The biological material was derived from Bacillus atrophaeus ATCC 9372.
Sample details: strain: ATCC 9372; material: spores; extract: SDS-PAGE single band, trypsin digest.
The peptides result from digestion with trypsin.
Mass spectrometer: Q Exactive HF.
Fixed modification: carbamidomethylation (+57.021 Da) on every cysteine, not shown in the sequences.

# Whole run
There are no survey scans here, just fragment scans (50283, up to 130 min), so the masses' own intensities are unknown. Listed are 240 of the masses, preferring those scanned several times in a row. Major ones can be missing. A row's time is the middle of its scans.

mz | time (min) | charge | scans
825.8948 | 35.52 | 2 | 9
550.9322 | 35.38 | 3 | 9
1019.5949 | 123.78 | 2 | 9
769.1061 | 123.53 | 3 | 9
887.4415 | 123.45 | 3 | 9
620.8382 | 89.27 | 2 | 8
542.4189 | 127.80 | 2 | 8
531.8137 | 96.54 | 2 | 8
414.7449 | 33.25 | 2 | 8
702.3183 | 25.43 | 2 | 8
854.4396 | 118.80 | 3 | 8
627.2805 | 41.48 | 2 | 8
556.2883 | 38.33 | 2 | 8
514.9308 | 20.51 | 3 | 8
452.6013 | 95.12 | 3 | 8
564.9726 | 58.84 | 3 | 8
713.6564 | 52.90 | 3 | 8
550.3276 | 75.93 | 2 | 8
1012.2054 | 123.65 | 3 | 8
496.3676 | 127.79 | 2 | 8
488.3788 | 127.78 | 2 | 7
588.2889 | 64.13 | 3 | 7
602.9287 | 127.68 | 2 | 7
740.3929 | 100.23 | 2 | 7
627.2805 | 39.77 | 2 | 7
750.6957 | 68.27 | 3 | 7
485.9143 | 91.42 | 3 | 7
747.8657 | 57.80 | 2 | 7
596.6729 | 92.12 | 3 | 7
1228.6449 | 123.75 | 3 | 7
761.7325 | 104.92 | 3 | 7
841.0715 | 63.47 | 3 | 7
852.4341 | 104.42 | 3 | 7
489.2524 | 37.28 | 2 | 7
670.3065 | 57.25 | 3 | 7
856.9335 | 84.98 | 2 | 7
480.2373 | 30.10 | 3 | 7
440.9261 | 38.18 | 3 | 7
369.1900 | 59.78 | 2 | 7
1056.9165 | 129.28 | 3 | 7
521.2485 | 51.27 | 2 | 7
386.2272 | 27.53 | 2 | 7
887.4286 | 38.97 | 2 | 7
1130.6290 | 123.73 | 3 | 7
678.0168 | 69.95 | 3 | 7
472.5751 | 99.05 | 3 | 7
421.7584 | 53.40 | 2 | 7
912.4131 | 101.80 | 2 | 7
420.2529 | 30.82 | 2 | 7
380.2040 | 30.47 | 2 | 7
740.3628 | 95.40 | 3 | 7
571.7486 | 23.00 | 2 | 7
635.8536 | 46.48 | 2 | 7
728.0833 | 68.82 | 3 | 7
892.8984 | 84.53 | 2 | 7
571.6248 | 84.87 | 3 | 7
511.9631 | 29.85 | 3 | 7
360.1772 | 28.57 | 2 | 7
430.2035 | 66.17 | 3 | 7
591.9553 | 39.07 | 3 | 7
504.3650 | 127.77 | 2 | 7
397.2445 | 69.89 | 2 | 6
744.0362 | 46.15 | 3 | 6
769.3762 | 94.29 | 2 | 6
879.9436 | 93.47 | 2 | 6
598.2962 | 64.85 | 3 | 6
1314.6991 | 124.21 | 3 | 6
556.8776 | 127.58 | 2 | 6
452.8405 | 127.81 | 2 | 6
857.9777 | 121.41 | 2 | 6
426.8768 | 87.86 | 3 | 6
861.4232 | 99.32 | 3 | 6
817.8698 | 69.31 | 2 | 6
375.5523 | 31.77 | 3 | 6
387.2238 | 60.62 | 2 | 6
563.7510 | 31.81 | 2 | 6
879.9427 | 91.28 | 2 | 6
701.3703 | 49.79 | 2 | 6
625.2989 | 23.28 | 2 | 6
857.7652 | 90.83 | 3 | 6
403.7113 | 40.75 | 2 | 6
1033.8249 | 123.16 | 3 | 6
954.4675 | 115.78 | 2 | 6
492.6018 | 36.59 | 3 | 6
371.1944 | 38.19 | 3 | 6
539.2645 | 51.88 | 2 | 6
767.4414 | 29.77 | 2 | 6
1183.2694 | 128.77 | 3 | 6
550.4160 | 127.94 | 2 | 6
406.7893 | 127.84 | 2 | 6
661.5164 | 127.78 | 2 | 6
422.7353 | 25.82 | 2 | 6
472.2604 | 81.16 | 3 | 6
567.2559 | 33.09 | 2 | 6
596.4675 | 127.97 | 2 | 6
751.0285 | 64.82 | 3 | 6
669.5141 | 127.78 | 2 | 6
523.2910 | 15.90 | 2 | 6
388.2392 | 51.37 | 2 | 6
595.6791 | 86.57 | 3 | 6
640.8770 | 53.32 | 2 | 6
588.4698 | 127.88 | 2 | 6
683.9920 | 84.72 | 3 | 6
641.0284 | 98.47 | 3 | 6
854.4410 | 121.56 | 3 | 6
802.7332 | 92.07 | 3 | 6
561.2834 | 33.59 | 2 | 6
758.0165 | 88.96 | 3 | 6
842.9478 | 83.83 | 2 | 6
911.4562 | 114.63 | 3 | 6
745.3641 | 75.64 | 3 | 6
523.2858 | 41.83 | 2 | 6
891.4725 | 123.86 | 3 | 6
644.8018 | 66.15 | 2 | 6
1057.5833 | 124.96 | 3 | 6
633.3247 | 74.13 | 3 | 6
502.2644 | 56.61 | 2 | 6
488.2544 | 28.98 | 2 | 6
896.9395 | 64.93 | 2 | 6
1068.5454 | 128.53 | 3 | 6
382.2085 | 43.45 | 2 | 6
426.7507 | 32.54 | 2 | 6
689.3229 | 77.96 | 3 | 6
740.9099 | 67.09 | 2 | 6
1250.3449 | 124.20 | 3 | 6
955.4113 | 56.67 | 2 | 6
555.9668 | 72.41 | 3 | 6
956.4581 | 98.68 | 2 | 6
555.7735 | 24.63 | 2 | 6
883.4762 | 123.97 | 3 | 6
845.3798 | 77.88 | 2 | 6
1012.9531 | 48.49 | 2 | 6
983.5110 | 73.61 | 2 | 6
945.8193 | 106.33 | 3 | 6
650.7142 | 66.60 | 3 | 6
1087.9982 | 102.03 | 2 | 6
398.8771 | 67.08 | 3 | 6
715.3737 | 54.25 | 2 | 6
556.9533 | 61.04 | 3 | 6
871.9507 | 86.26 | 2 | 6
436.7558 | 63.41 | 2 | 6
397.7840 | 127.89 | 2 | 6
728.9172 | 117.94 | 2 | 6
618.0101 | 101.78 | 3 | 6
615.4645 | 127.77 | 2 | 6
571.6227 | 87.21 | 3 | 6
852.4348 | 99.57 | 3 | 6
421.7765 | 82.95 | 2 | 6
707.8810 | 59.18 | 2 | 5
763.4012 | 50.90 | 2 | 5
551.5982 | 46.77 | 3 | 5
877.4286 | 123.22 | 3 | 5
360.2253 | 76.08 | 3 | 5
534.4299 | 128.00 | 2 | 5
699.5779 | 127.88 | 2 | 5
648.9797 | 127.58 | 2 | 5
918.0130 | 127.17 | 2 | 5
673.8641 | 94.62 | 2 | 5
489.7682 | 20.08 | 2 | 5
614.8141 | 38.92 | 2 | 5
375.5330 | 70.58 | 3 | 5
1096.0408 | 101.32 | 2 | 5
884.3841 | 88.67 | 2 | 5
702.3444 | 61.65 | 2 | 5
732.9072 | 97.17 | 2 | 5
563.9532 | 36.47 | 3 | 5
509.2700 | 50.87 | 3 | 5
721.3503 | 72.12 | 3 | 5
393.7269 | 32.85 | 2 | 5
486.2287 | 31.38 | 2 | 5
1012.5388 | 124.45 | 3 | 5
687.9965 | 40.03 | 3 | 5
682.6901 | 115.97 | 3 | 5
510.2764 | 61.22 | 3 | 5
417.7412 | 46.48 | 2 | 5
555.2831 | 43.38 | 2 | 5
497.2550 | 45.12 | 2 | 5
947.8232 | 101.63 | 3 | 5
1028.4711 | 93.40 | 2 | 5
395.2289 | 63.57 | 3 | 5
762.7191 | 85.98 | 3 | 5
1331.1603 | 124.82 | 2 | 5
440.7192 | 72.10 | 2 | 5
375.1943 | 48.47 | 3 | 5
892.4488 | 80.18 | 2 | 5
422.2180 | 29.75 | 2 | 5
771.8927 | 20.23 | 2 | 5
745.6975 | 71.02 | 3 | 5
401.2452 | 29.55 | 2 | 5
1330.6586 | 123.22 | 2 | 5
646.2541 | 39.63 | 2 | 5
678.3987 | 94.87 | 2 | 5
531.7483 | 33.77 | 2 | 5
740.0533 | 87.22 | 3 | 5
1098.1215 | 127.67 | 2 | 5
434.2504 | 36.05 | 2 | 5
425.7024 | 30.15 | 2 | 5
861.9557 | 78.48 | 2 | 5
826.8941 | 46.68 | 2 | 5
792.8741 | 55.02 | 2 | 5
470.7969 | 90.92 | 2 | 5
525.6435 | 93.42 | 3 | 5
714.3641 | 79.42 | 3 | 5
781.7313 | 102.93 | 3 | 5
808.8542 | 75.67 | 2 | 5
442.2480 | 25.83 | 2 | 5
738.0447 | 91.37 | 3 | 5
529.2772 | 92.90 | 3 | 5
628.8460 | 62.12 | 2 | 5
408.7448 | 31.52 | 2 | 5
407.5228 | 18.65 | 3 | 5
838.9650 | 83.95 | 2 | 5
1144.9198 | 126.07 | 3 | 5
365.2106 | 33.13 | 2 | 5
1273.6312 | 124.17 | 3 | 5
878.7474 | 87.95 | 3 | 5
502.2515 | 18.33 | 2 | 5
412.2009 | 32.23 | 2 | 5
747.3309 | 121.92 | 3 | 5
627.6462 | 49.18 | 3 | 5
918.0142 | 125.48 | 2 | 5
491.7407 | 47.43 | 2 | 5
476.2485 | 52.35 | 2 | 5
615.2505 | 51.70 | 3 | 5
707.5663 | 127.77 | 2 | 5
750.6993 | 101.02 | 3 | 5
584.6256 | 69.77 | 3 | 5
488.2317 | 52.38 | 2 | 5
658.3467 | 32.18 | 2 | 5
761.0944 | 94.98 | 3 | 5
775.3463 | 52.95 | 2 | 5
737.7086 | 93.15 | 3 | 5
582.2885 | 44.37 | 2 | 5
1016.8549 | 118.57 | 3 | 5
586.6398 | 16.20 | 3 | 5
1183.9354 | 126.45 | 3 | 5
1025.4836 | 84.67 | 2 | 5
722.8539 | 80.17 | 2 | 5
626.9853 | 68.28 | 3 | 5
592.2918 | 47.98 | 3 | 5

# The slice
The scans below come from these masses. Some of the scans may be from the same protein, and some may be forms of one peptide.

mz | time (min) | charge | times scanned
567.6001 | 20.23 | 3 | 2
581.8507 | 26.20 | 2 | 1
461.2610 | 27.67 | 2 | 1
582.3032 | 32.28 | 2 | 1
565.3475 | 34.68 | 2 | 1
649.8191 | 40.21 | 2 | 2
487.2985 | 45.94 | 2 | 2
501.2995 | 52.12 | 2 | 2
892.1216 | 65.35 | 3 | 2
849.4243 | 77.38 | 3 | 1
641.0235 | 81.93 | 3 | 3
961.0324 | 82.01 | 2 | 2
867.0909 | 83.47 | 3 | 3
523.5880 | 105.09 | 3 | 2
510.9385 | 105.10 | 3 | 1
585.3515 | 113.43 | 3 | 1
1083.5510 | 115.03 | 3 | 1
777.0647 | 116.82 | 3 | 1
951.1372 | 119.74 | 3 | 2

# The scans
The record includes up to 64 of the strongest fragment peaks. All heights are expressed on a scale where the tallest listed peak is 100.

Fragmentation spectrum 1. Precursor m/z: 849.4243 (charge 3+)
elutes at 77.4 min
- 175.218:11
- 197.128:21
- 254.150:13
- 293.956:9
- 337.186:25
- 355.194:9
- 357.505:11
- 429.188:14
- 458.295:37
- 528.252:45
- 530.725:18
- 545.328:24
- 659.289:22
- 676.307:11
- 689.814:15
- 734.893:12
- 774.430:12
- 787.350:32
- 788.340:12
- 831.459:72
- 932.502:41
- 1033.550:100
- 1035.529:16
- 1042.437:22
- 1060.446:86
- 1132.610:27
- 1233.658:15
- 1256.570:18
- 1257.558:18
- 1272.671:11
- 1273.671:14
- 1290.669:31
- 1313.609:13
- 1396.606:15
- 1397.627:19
Identified fragments:
458.295 y4
545.328 y5
774.430 y7
831.459 y8
932.502 y9
1033.550 y10
1132.610 y11
1233.658 y12
1290.669 y13
429.188 b4
528.252 b5
659.289 b6
787.350 b7
1060.446 b10
530.725 b10++
1256.570 b12
1313.609 b13
1272.671 y13-H2O
1273.671 y13-NH3
734.893 y15-H2O++
1042.437 b10-H2O
1396.606 b14-H2O
1397.627 b14-NH3
197.128 int. PV
254.150 int. PVG
355.194 int. GTPV
Possible identities:
  HGYAVMQN[Deamidated]GTPVGTVTTGTQSPTLK, 90%

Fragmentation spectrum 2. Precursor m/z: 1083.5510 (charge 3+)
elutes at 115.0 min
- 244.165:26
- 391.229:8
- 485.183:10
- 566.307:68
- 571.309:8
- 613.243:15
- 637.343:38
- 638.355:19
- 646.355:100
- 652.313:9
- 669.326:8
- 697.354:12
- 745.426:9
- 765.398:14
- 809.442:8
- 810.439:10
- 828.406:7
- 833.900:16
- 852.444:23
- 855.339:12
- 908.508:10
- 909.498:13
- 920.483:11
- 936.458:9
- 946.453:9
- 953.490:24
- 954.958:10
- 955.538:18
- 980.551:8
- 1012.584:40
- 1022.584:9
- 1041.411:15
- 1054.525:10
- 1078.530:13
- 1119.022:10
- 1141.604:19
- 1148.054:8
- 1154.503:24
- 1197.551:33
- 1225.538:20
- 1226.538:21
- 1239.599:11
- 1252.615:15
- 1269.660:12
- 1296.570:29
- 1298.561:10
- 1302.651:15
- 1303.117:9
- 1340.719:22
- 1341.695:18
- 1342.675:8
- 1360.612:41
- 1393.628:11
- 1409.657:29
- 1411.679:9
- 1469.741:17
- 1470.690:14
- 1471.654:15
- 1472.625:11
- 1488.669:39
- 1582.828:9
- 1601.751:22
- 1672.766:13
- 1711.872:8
Identified fragments:
244.165 y2
391.229 y3
646.355 y6
745.426 y7
1012.584 y10
1141.604 y11
571.309 y11++
1269.660 y12
1340.719 y13
1469.741 y14
1582.828 y15
1711.872 y16
920.483 y17++
485.183 b4
613.243 b5
855.339 b7
1041.411 b8
1154.503 b9
1225.538 b10
1296.570 b11
1409.657 b12
833.900 b14++
954.958 b16++
1054.525 b18++
1119.022 b19++
1252.615 b22++
946.453 b16-NH3++
1341.695 b24-H2O++
1226.538 b10 isotope
Possible identities:
  DTMHQNQWLAAIKELEAQEGPIVPGTFPK, 99%

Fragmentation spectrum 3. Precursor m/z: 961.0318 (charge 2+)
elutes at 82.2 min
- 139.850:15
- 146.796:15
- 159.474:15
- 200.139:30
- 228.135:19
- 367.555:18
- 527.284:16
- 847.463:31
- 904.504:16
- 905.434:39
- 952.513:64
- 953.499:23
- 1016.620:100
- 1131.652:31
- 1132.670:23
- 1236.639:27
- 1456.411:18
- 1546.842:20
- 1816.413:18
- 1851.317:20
Identified fragments:
1016.620 y8
1131.652 y9
1546.842 y13
847.463 y14++
228.135 b2
905.434 b8
200.139 a2
952.513 prec-NH3++
Possible identities:
  NLFGTEKDPIKVIQYR, 90%

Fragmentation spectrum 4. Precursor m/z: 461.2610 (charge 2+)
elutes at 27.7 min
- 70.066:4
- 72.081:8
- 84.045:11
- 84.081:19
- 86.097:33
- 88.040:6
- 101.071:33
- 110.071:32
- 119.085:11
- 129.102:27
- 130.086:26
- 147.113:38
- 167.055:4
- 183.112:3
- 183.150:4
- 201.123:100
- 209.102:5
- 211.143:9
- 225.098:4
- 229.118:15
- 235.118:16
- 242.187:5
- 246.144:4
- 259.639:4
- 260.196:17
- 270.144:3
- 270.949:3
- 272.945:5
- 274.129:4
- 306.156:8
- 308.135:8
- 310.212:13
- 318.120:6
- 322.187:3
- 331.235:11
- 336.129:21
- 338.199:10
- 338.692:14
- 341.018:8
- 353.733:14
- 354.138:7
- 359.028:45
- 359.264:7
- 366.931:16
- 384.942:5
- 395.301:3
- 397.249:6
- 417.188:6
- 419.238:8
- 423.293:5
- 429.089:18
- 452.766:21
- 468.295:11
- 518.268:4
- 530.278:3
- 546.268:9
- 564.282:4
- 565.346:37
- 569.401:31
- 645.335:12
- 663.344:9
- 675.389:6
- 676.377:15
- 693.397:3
Identified fragments:
147.113 y1
260.196 y2
331.235 y3
468.295 y4
565.346 y5
693.397 y6
229.118 b2
129.102 y1-H2O
130.086 y1-NH3
242.187 y2-H2O
676.377 y6-NH3
338.692 y6-NH3++
88.040 a1
201.123 a2
209.102 int. HA
235.118 int. PH
306.156 int. PHA
322.187 int. HAI
419.238 int. PHAI
70.066 immonium P
84.045 immonium Q-NH3
84.081 immonium K-NH3
86.097 immonium L/I
101.071 immonium Q
110.071 immonium H
Possible identities:
  DIQPHAIK, 99%

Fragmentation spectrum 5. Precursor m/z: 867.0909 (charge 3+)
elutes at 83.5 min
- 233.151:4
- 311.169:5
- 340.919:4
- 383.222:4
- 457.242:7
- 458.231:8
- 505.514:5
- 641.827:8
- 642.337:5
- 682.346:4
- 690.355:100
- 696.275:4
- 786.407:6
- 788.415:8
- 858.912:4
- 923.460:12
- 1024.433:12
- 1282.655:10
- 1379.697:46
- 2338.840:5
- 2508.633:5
Identified fragments:
458.231 y4
786.407 y7
923.460 y8
1282.655 y11
641.827 y11++
1379.697 y12
690.355 y12++
788.415 y14++
1024.433 b9
311.169 int. NPV
457.242 int. QTLN
Possible identities:
  AYGEM[Oxidation]QTLNPVPPYVHNTLPGRE, 90%

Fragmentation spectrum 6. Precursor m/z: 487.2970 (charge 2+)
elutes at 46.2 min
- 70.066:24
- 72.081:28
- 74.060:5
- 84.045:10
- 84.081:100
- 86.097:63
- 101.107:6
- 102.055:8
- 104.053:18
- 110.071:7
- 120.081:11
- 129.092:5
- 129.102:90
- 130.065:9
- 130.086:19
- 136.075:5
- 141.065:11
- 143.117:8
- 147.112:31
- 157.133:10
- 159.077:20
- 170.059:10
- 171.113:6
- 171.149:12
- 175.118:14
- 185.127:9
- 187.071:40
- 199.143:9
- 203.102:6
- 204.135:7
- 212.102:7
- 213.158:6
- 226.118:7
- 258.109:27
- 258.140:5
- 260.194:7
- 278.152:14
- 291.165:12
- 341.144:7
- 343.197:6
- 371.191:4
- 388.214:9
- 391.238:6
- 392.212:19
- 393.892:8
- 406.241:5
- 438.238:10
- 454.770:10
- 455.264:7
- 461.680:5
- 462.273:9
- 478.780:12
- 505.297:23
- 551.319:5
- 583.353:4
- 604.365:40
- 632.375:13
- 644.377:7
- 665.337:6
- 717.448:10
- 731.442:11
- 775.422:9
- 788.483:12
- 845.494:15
Identified fragments:
147.112 y1
278.152 y2
391.238 y3
462.273 y4
632.375 y6
731.442 y7
845.494 y8
583.353 b6
129.102 y1-H2O
130.086 y1-NH3
226.118 b2-NH3
101.107 a1
478.780 prec-NH3++
72.081 immonium V
84.081 immonium K-NH3
86.097 immonium L/I
104.053 immonium M
Possible identities:
  KNVGLALMK, 99%
Probable co-eluting peptide: GEAIVITSGK, 2+, precursor 487.78. Ions: b2 187.071, y2 204.135, b3 258.109, y3 291.165, b4 371.191, y4 392.212, y5 505.297, y6 604.365, y7 717.448, y8 788.483

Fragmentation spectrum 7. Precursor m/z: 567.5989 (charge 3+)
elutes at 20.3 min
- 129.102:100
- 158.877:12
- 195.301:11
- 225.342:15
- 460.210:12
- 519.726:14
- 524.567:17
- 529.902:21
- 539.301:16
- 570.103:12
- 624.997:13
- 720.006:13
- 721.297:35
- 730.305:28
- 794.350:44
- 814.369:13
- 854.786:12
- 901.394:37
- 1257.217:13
Identified fragments:
539.301 y4
814.369 y6
901.394 y7
519.726 y8++
730.305 y11++
794.350 y12++
529.902 y12+++
721.297 y11-H2O++
Possible identities:
  IKEYEHSCDNLHR, 99%

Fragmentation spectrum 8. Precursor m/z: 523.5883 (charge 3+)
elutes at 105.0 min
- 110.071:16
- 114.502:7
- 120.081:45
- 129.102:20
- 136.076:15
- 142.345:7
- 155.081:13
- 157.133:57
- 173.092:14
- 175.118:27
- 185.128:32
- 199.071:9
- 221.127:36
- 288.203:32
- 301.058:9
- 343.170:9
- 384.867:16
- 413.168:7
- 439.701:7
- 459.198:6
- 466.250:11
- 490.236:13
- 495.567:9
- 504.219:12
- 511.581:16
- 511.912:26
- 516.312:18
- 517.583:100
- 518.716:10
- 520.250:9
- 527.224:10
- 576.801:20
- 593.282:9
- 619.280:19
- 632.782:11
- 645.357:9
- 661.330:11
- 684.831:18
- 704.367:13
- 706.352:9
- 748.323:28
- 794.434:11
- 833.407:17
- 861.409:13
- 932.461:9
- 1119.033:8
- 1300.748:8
Identified fragments:
175.118 y1
288.203 y2
516.312 y4
520.250 y9++
576.801 y10++
684.831 y12++
173.092 a2
517.583 prec-H2O+++
Possible identities:
  EASEIGSIVEVEIR with a calcium ion in place of two protons (+37.947 Da); the site is not settled, 40%

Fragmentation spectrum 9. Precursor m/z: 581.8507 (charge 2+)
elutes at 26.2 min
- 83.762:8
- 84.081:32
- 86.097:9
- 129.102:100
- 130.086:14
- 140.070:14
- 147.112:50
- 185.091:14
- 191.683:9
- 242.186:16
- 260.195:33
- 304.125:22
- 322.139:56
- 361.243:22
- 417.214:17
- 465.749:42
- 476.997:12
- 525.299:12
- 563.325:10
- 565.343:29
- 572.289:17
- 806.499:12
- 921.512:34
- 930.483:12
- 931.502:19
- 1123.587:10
Relative to scan 4, the neutral mass is about 241.18 Da heavier. Recurring here: that scan's y1, y2 and y5.
Identified fragments:
147.112 y1
260.195 y2
565.343 y5
806.499 y7
921.512 y8
525.299 y9++
242.186 b2
129.102 y1-H2O
130.086 y1-NH3
84.081 immonium K-NH3
86.097 immonium L/I
Possible identities:
  LKDIQPHAIK, 99%

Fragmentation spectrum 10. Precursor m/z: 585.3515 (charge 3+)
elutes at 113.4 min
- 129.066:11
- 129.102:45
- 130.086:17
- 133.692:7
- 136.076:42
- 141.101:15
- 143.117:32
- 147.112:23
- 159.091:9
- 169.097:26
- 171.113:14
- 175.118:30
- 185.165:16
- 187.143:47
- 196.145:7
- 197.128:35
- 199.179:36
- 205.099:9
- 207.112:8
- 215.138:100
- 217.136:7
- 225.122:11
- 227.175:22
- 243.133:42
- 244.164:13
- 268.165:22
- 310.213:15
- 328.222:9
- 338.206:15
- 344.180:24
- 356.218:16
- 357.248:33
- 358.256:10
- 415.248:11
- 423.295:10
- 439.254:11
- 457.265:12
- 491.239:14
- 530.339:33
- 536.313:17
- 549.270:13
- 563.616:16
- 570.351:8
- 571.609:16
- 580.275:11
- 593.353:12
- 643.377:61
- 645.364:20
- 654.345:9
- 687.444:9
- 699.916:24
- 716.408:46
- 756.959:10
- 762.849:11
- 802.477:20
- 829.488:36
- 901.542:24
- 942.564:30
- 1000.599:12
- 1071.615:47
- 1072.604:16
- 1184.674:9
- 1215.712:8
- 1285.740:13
Identified fragments:
147.112 y1
530.339 y4
645.364 y5
716.408 y6
829.488 y7
415.248 y7++
942.564 y8
1071.615 y9
536.313 y9++
1285.740 y11
643.377 y11++
699.916 y12++
243.133 b2
356.218 b3
570.351 b5
129.102 y1-H2O
130.086 y1-NH3
225.122 b2-H2O
338.206 b3-H2O
215.138 a2
328.222 a3
199.179 int. IL-CO
227.175 int. IL
344.180 int. TIE
457.265 int. ITIE
Possible identities:
  EILITIELLADNRLK, 99%

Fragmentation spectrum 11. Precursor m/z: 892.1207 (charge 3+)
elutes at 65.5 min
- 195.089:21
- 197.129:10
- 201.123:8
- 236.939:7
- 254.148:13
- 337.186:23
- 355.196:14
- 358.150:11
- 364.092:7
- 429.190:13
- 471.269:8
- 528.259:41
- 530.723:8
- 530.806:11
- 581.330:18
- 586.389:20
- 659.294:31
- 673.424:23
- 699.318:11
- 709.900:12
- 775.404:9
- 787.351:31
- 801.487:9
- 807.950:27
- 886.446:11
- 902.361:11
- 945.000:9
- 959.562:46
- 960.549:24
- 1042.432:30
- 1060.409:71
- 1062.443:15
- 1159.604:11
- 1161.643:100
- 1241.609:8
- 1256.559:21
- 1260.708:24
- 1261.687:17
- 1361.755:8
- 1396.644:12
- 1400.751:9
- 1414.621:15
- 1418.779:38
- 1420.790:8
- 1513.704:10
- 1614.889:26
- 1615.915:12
Against scan 1, this peptide measures about 128.09 Da heavier. Recurring here: scan 1's b4, b5, b6, b7, b10++ and b12. Moved by the same mass: scan 1's y4 to 586.389 (y5 here), y5 to 673.424 (y6 here), y8 to 959.562 (y9 here), y10 to 1161.643 (y11 here), y11 to 1260.708 (y12 here).
Identified fragments:
586.389 y5
673.424 y6
801.487 y7
959.562 y9
530.806 y10++
1161.643 y11
581.330 y11++
1260.708 y12
1361.755 y13
1418.779 y14
709.900 y14++
1614.889 y16
807.950 y16++
195.089 b2
358.150 b3
429.190 b4
528.259 b5
659.294 b6
787.351 b7
530.723 b10++
1256.559 b12
1414.621 b14
1513.704 b15
471.269 y9-H2O++
1400.751 y14-H2O
1042.432 b10-H2O
1396.644 b14-H2O
699.318 b14-NH3++
886.446 prec-NH3+++
197.129 int. PV
201.123 int. TV
254.148 int. PVG
355.196 int. GTPV
Possible identities:
  HGYAVMQN[Deamidated]GTPVGTVTTGTQSPTLKK, 90%

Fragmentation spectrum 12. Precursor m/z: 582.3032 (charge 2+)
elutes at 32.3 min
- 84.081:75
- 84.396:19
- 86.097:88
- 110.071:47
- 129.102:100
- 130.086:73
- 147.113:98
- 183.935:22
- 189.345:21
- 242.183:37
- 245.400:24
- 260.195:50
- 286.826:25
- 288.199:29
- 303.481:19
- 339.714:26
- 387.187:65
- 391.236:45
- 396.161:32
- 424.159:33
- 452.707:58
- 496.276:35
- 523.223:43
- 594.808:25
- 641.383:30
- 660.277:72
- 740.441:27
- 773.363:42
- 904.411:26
Identified fragments:
147.113 y1
260.195 y2
391.236 y3
641.383 y5
740.441 y6
496.276 y8++
424.159 b4
523.223 b5
660.277 b6
773.363 b7
387.187 b7++
904.411 b8
452.707 b8++
129.102 y1-H2O
130.086 y1-NH3
242.183 y2-H2O
396.161 a4
84.081 immonium K-NH3
86.097 immonium L/I
110.071 immonium H
Possible identities:
  GDNHVHIMIK, 99%

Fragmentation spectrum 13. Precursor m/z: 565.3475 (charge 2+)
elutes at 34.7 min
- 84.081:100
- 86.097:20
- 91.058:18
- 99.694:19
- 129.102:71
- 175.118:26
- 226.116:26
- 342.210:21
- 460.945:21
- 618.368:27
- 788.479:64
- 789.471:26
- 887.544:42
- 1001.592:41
Relative to scan 6, the neutral mass is about 156.10 Da heavier. Moved by the same mass: scan 6's y4 to 618.368 (y5 here), y6 to 788.479 (y7 here), y7 to 887.544 (y8 here), y8 to 1001.592 (y9 here).
Identified fragments:
175.118 y1
618.368 y5
788.479 y7
887.544 y8
1001.592 y9
342.210 b3
226.116 b2-NH3
84.081 immonium K-NH3
86.097 immonium L/I
Possible identities:
  KNVGLALMKR, 99%

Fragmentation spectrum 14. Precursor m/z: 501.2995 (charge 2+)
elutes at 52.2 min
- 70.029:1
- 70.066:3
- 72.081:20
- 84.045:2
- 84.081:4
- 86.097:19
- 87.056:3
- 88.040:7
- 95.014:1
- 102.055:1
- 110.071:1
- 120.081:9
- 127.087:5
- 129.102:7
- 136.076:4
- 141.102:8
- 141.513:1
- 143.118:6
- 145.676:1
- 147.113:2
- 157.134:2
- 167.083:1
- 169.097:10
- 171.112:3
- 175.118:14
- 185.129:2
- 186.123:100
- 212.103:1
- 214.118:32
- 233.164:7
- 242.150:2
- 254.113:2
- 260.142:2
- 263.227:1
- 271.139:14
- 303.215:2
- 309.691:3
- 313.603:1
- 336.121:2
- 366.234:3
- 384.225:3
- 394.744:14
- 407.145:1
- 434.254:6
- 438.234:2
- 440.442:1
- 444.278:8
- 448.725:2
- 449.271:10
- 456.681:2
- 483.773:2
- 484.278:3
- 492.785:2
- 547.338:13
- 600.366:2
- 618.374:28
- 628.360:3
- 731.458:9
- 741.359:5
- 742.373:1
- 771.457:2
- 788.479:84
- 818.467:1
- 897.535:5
Relative to scan 13, this peptide measures about 128.10 Da lighter. The peaks in common include scan 13's y1, y5 and y7. Shifted by that mass: scan 13's b3 to 214.118 (b2 here).
Identified fragments:
175.118 y1
303.215 y2
434.254 y3
547.338 y4
618.374 y5
309.691 y5++
731.458 y6
366.234 y6++
788.479 y7
394.744 y7++
444.278 y8++
214.118 b2
271.139 b3
384.225 b4
771.457 y7-NH3
254.113 b3-NH3
438.234 b5-NH3
87.056 a1
186.123 a2
492.785 prec-NH3++
143.118 int. GL-CO
157.134 int. LA-CO
171.112 int. GL
185.129 int. LA
242.150 int. GLA
260.142 int. MK
72.081 immonium V
84.081 immonium K-NH3
86.097 immonium L/I
Possible identities:
  NVGLALMKR, 99%

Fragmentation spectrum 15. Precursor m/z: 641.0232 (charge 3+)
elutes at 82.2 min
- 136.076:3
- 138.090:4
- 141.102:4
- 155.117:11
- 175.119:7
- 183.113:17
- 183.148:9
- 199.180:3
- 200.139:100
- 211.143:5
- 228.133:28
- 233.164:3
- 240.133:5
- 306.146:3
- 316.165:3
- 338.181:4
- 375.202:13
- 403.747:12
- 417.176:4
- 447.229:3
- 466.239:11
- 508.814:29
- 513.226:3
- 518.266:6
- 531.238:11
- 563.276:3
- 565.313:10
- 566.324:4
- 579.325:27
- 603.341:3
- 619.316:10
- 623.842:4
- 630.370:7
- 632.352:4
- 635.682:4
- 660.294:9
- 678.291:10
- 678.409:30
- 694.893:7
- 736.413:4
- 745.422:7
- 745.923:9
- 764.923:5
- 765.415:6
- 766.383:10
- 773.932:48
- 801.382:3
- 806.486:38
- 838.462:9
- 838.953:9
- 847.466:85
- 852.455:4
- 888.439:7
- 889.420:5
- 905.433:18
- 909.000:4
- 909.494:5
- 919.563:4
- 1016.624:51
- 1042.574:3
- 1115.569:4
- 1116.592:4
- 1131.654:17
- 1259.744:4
The same neutral mass as scan 3, in a different charge state and at about the same time. The peaks in common include scan 3's b2, b8, y8, y9 and y14++.
Identified fragments:
175.119 y1
338.181 y2
466.239 y3
579.325 y4
806.486 y6
403.747 y6++
919.563 y7
1016.624 y8
508.814 y8++
1131.654 y9
566.324 y9++
1259.744 y10
630.370 y10++
694.893 y11++
745.422 y12++
773.932 y13++
847.466 y14++
565.313 y14+++
228.133 b2
375.202 b3
905.433 b8
1115.569 b10
736.413 y12-H2O++
764.923 y13-H2O++
765.415 y13-NH3++
838.462 y14-H2O++
838.953 y14-NH3++
200.139 a2
183.148 int. PI-CO
211.143 int. PI
306.146 int. FGT
136.076 immonium Y
745.923 y12++ isotope
Possible identities:
  NLFGTEKDPIKVIQYR, 99%
Probable co-eluting peptide: AKEEKVPFIIFTASGGAR, 3+, precursor 641.02. Ions: y5 447.229, y6 518.266, y7 619.316, y8 766.383

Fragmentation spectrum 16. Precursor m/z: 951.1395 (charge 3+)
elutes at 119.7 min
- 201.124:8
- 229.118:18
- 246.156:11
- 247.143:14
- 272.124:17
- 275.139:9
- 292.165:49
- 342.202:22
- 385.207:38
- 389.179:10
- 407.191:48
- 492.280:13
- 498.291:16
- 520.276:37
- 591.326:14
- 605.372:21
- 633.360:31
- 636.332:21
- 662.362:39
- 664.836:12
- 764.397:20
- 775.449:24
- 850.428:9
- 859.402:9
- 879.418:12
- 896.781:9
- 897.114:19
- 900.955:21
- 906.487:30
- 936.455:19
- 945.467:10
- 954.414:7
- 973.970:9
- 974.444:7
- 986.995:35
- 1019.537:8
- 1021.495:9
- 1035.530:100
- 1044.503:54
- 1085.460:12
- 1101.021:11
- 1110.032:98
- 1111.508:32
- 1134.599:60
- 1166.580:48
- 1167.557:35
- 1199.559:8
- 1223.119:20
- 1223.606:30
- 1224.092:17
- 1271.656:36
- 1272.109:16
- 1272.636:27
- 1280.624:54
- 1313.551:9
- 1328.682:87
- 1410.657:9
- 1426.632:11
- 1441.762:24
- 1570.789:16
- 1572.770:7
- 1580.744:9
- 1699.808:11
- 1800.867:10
Identified fragments:
246.156 y2
591.326 y5
662.362 y6
775.449 y7
906.487 y8
1035.530 y9
1134.599 y10
1271.656 y11
636.332 y11++
1328.682 y12
664.836 y12++
1441.762 y13
1570.789 y14
850.428 y15++
1800.867 y16
900.955 y16++
936.455 y17++
986.995 y18++
1044.503 y19++
1110.032 y20++
1166.580 y21++
1223.119 y22++
1280.624 y23++
896.781 y24+++
292.165 b2
407.191 b3
520.276 b4
633.360 b5
764.397 b6
879.418 b7
1410.657 b12
1580.744 b14
859.402 b15++
1101.021 y20-H2O++
1272.109 y23-NH3++
275.139 b2-NH3
389.179 b3-H2O
1699.808 b15-H2O
492.280 a4
945.467 prec-NH3+++
201.124 int. DL-CO
229.118 int. DL
342.202 int. DLI
897.114 y24+++ isotope
Possible identities:
  YKDLIMDTATEEIGHVEMIATMIAR, 99%

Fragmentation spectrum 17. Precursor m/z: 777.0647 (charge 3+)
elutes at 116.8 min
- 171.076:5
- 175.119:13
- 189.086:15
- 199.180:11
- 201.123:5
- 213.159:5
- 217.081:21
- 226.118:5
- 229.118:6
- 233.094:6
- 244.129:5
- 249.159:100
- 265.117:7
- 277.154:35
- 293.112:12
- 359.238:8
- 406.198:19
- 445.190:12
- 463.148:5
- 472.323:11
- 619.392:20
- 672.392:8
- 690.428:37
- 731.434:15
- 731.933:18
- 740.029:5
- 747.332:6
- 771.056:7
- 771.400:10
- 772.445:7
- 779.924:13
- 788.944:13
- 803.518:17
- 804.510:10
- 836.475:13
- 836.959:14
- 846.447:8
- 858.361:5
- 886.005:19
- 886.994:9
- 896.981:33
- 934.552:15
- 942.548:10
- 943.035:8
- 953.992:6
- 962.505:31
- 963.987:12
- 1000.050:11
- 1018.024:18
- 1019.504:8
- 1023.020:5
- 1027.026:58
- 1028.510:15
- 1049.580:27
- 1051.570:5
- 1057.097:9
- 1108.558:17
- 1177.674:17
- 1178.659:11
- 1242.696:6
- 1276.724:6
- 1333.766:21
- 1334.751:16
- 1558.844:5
Identified fragments:
175.119 y1
359.238 y3
472.323 y4
619.392 y5
690.428 y6
803.518 y7
934.552 y8
1049.580 y9
1177.674 y10
1333.766 y12
731.434 y13++
788.944 y14++
896.981 y16++
962.505 y17++
1027.026 y18++
1108.558 y19++
277.154 b2
406.198 b3
953.992 y17-NH3++
1018.024 y18-H2O++
249.159 a2
771.400 prec-NH3+++
189.086 int. TD-CO
217.081 int. TD
233.094 int. MT
244.129 int. DK
265.117 int. YE-CO
293.112 int. YE
463.148 int. MTDD
731.933 y13++ isotope
Possible identities:
  LYEMTDDKGVKDMLAFLLAR, 90%

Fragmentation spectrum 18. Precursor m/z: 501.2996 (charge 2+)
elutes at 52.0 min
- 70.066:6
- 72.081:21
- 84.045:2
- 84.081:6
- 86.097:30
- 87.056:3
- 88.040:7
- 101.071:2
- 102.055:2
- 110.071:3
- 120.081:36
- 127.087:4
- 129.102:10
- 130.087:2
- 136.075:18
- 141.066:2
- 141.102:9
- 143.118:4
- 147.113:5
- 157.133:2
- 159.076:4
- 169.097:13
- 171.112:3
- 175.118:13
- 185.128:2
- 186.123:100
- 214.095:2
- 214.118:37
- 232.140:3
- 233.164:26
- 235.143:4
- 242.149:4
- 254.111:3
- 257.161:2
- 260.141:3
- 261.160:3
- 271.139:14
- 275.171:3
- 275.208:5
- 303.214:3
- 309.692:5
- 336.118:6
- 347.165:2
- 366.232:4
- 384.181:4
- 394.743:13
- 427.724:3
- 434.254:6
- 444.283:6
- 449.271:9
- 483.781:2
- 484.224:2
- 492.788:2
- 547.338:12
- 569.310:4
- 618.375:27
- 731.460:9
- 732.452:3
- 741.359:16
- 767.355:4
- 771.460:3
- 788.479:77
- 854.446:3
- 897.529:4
Same precursor as scan 14 and at about the same time. Recurring here: scan 14's y3, y4, y5, y5++, y6, y6++, y7 and y7++.
Identified fragments:
175.118 y1
303.214 y2
434.254 y3
547.338 y4
618.375 y5
309.692 y5++
731.460 y6
366.232 y6++
788.479 y7
394.743 y7++
214.118 b2
271.139 b3
771.460 y7-NH3
254.111 b3-NH3
87.056 a1
186.123 a2
492.788 prec-NH3++
143.118 int. GL-CO
157.133 int. LA-CO
171.112 int. GL
185.128 int. LA
242.149 int. GLA
260.141 int. MK
72.081 immonium V
84.081 immonium K-NH3
86.097 immonium L/I
Possible identities:
  NVGLALMKR, 99%

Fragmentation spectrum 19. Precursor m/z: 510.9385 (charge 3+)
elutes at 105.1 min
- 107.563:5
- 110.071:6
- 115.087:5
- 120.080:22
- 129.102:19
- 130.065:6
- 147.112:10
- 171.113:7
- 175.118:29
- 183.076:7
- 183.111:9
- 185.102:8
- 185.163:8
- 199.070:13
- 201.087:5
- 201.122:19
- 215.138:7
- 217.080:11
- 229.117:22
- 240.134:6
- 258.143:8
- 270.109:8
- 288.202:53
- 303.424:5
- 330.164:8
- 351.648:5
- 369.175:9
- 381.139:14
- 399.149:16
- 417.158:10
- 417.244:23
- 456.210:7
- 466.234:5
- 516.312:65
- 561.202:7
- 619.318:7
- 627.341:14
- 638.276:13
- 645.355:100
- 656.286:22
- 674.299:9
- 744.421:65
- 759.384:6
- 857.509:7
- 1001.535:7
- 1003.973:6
Identified fragments:
175.118 y1
288.202 y2
417.244 y3
516.312 y4
645.355 y5
744.421 y6
857.509 y7
201.087 b2
417.158 b4
674.299 b7
627.341 y5-H2O
183.076 b2-H2O
270.109 b3-H2O
399.149 b4-H2O
656.286 b7-H2O
171.113 int. IG
183.111 int. SI-H2O
199.070 int. SE-H2O
201.122 int. SI
217.080 int. SE
229.117 int. VE
240.134 int. IGS-H2O
258.143 int. IGS
330.164 int. SEI
Possible identities:
  EASEIGSIVEVEIR, 99%

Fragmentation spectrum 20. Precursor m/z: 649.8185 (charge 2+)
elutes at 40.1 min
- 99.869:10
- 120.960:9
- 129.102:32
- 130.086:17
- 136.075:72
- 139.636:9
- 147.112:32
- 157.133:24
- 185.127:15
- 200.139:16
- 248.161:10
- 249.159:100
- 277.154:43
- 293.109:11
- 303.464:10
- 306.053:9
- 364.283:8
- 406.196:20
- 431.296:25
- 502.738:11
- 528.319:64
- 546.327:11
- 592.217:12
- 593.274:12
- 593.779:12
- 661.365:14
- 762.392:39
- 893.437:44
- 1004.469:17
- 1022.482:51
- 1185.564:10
Relative to scan 17, this peptide measures about 1030.55 Da lighter. Shared peaks include that scan's b2 and b3. Shifted by that mass, divided by the ion's charge: scan 17's y19++ to 593.274 (y10++ here).
Identified fragments:
147.112 y1
431.296 y4
546.327 y5
762.392 y7
893.437 y8
1022.482 y9
593.274 y10++
277.154 b2
406.196 b3
129.102 y1-H2O
130.086 y1-NH3
528.319 y5-H2O
1004.469 y9-H2O
502.738 y9-H2O++
249.159 a2
136.075 immonium Y
593.779 y10++ isotope
Possible identities:
  LYEMTDDKGVK, 99%

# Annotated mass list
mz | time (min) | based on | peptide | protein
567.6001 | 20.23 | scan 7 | IKEYEHSCDNLHR | Pit accessory protein (A0ABM5LV50)
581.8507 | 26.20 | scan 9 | LKDIQPHAIK | Pit accessory protein (A0ABM5LV50)
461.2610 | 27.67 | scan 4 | DIQPHAIK | Pit accessory protein (A0ABM5LV50)
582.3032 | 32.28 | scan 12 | GDNHVHIMIK | Pit accessory protein (A0ABM5LV50)
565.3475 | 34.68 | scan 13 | KNVGLALMKR | gcvT
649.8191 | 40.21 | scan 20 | LYEMTDDKGVK | Manganese-containing catalase (A0ABN3ZG85)
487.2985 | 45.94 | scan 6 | KNVGLALMK | gcvT
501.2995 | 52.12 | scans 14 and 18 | NVGLALMKR | gcvT
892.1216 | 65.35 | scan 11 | HGYAVMQN[Deamidated]GTPVGTVTTGTQSPTLKK | gcvT
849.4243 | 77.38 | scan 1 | HGYAVMQN[Deamidated]GTPVGTVTTGTQSPTLK | gcvT
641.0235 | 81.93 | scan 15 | NLFGTEKDPIKVIQYR | Pit accessory protein (A0ABM5LV50)
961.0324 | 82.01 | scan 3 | NLFGTEKDPIKVIQYR | Pit accessory protein (A0ABM5LV50)
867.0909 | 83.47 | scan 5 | AYGEM[Oxidation]QTLNPVPPYVHNTLPGRE | Manganese-containing catalase (A0ABN3ZG85)
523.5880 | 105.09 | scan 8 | EASEIGSIVEVEIR plus a calcium ion in place of two protons (+37.947 Da), site not determined (only a guess) | gcvT, if the peptide is right
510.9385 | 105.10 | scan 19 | EASEIGSIVEVEIR | gcvT
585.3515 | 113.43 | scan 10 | EILITIELLADNRLK | Pit accessory protein (A0ABM5LV50)
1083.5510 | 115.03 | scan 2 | DTMHQNQWLAAIKELEAQEGPIVPGTFPK | Manganese-containing catalase (A0ABN3ZG85)
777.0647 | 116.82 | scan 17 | LYEMTDDKGVKDMLAFLLAR | Manganese-containing catalase (A0ABN3ZG85)
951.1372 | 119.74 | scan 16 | YKDLIMDTATEEIGHVEMIATMIAR | Manganese-containing catalase (A0ABN3ZG85)

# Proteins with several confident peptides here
- Scans 1, 6, 11, 13, 14, 18 and 19: 6 peptides of Aminomethyltransferase (gcvT, A0ABN3ZFM5). These scans cover residues 298-346 of its 364 residues. Scan 8 may belong here too.
- Scans 2, 5, 16, 17 and 20: 5 peptides of Manganese-containing catalase (BATR1942_20945, A0ABN3ZG85). These scans cover residues 55-79, 159-207 and 251-273 of its 273 residues.
- Scans 3, 4, 7, 9, 10, 12 and 15: 6 peptides of Pit accessory protein (BATR1942_04100, A0ABM5LV50). These scans cover residues 52-61, 122-157 and 162-177 of its 205 residues.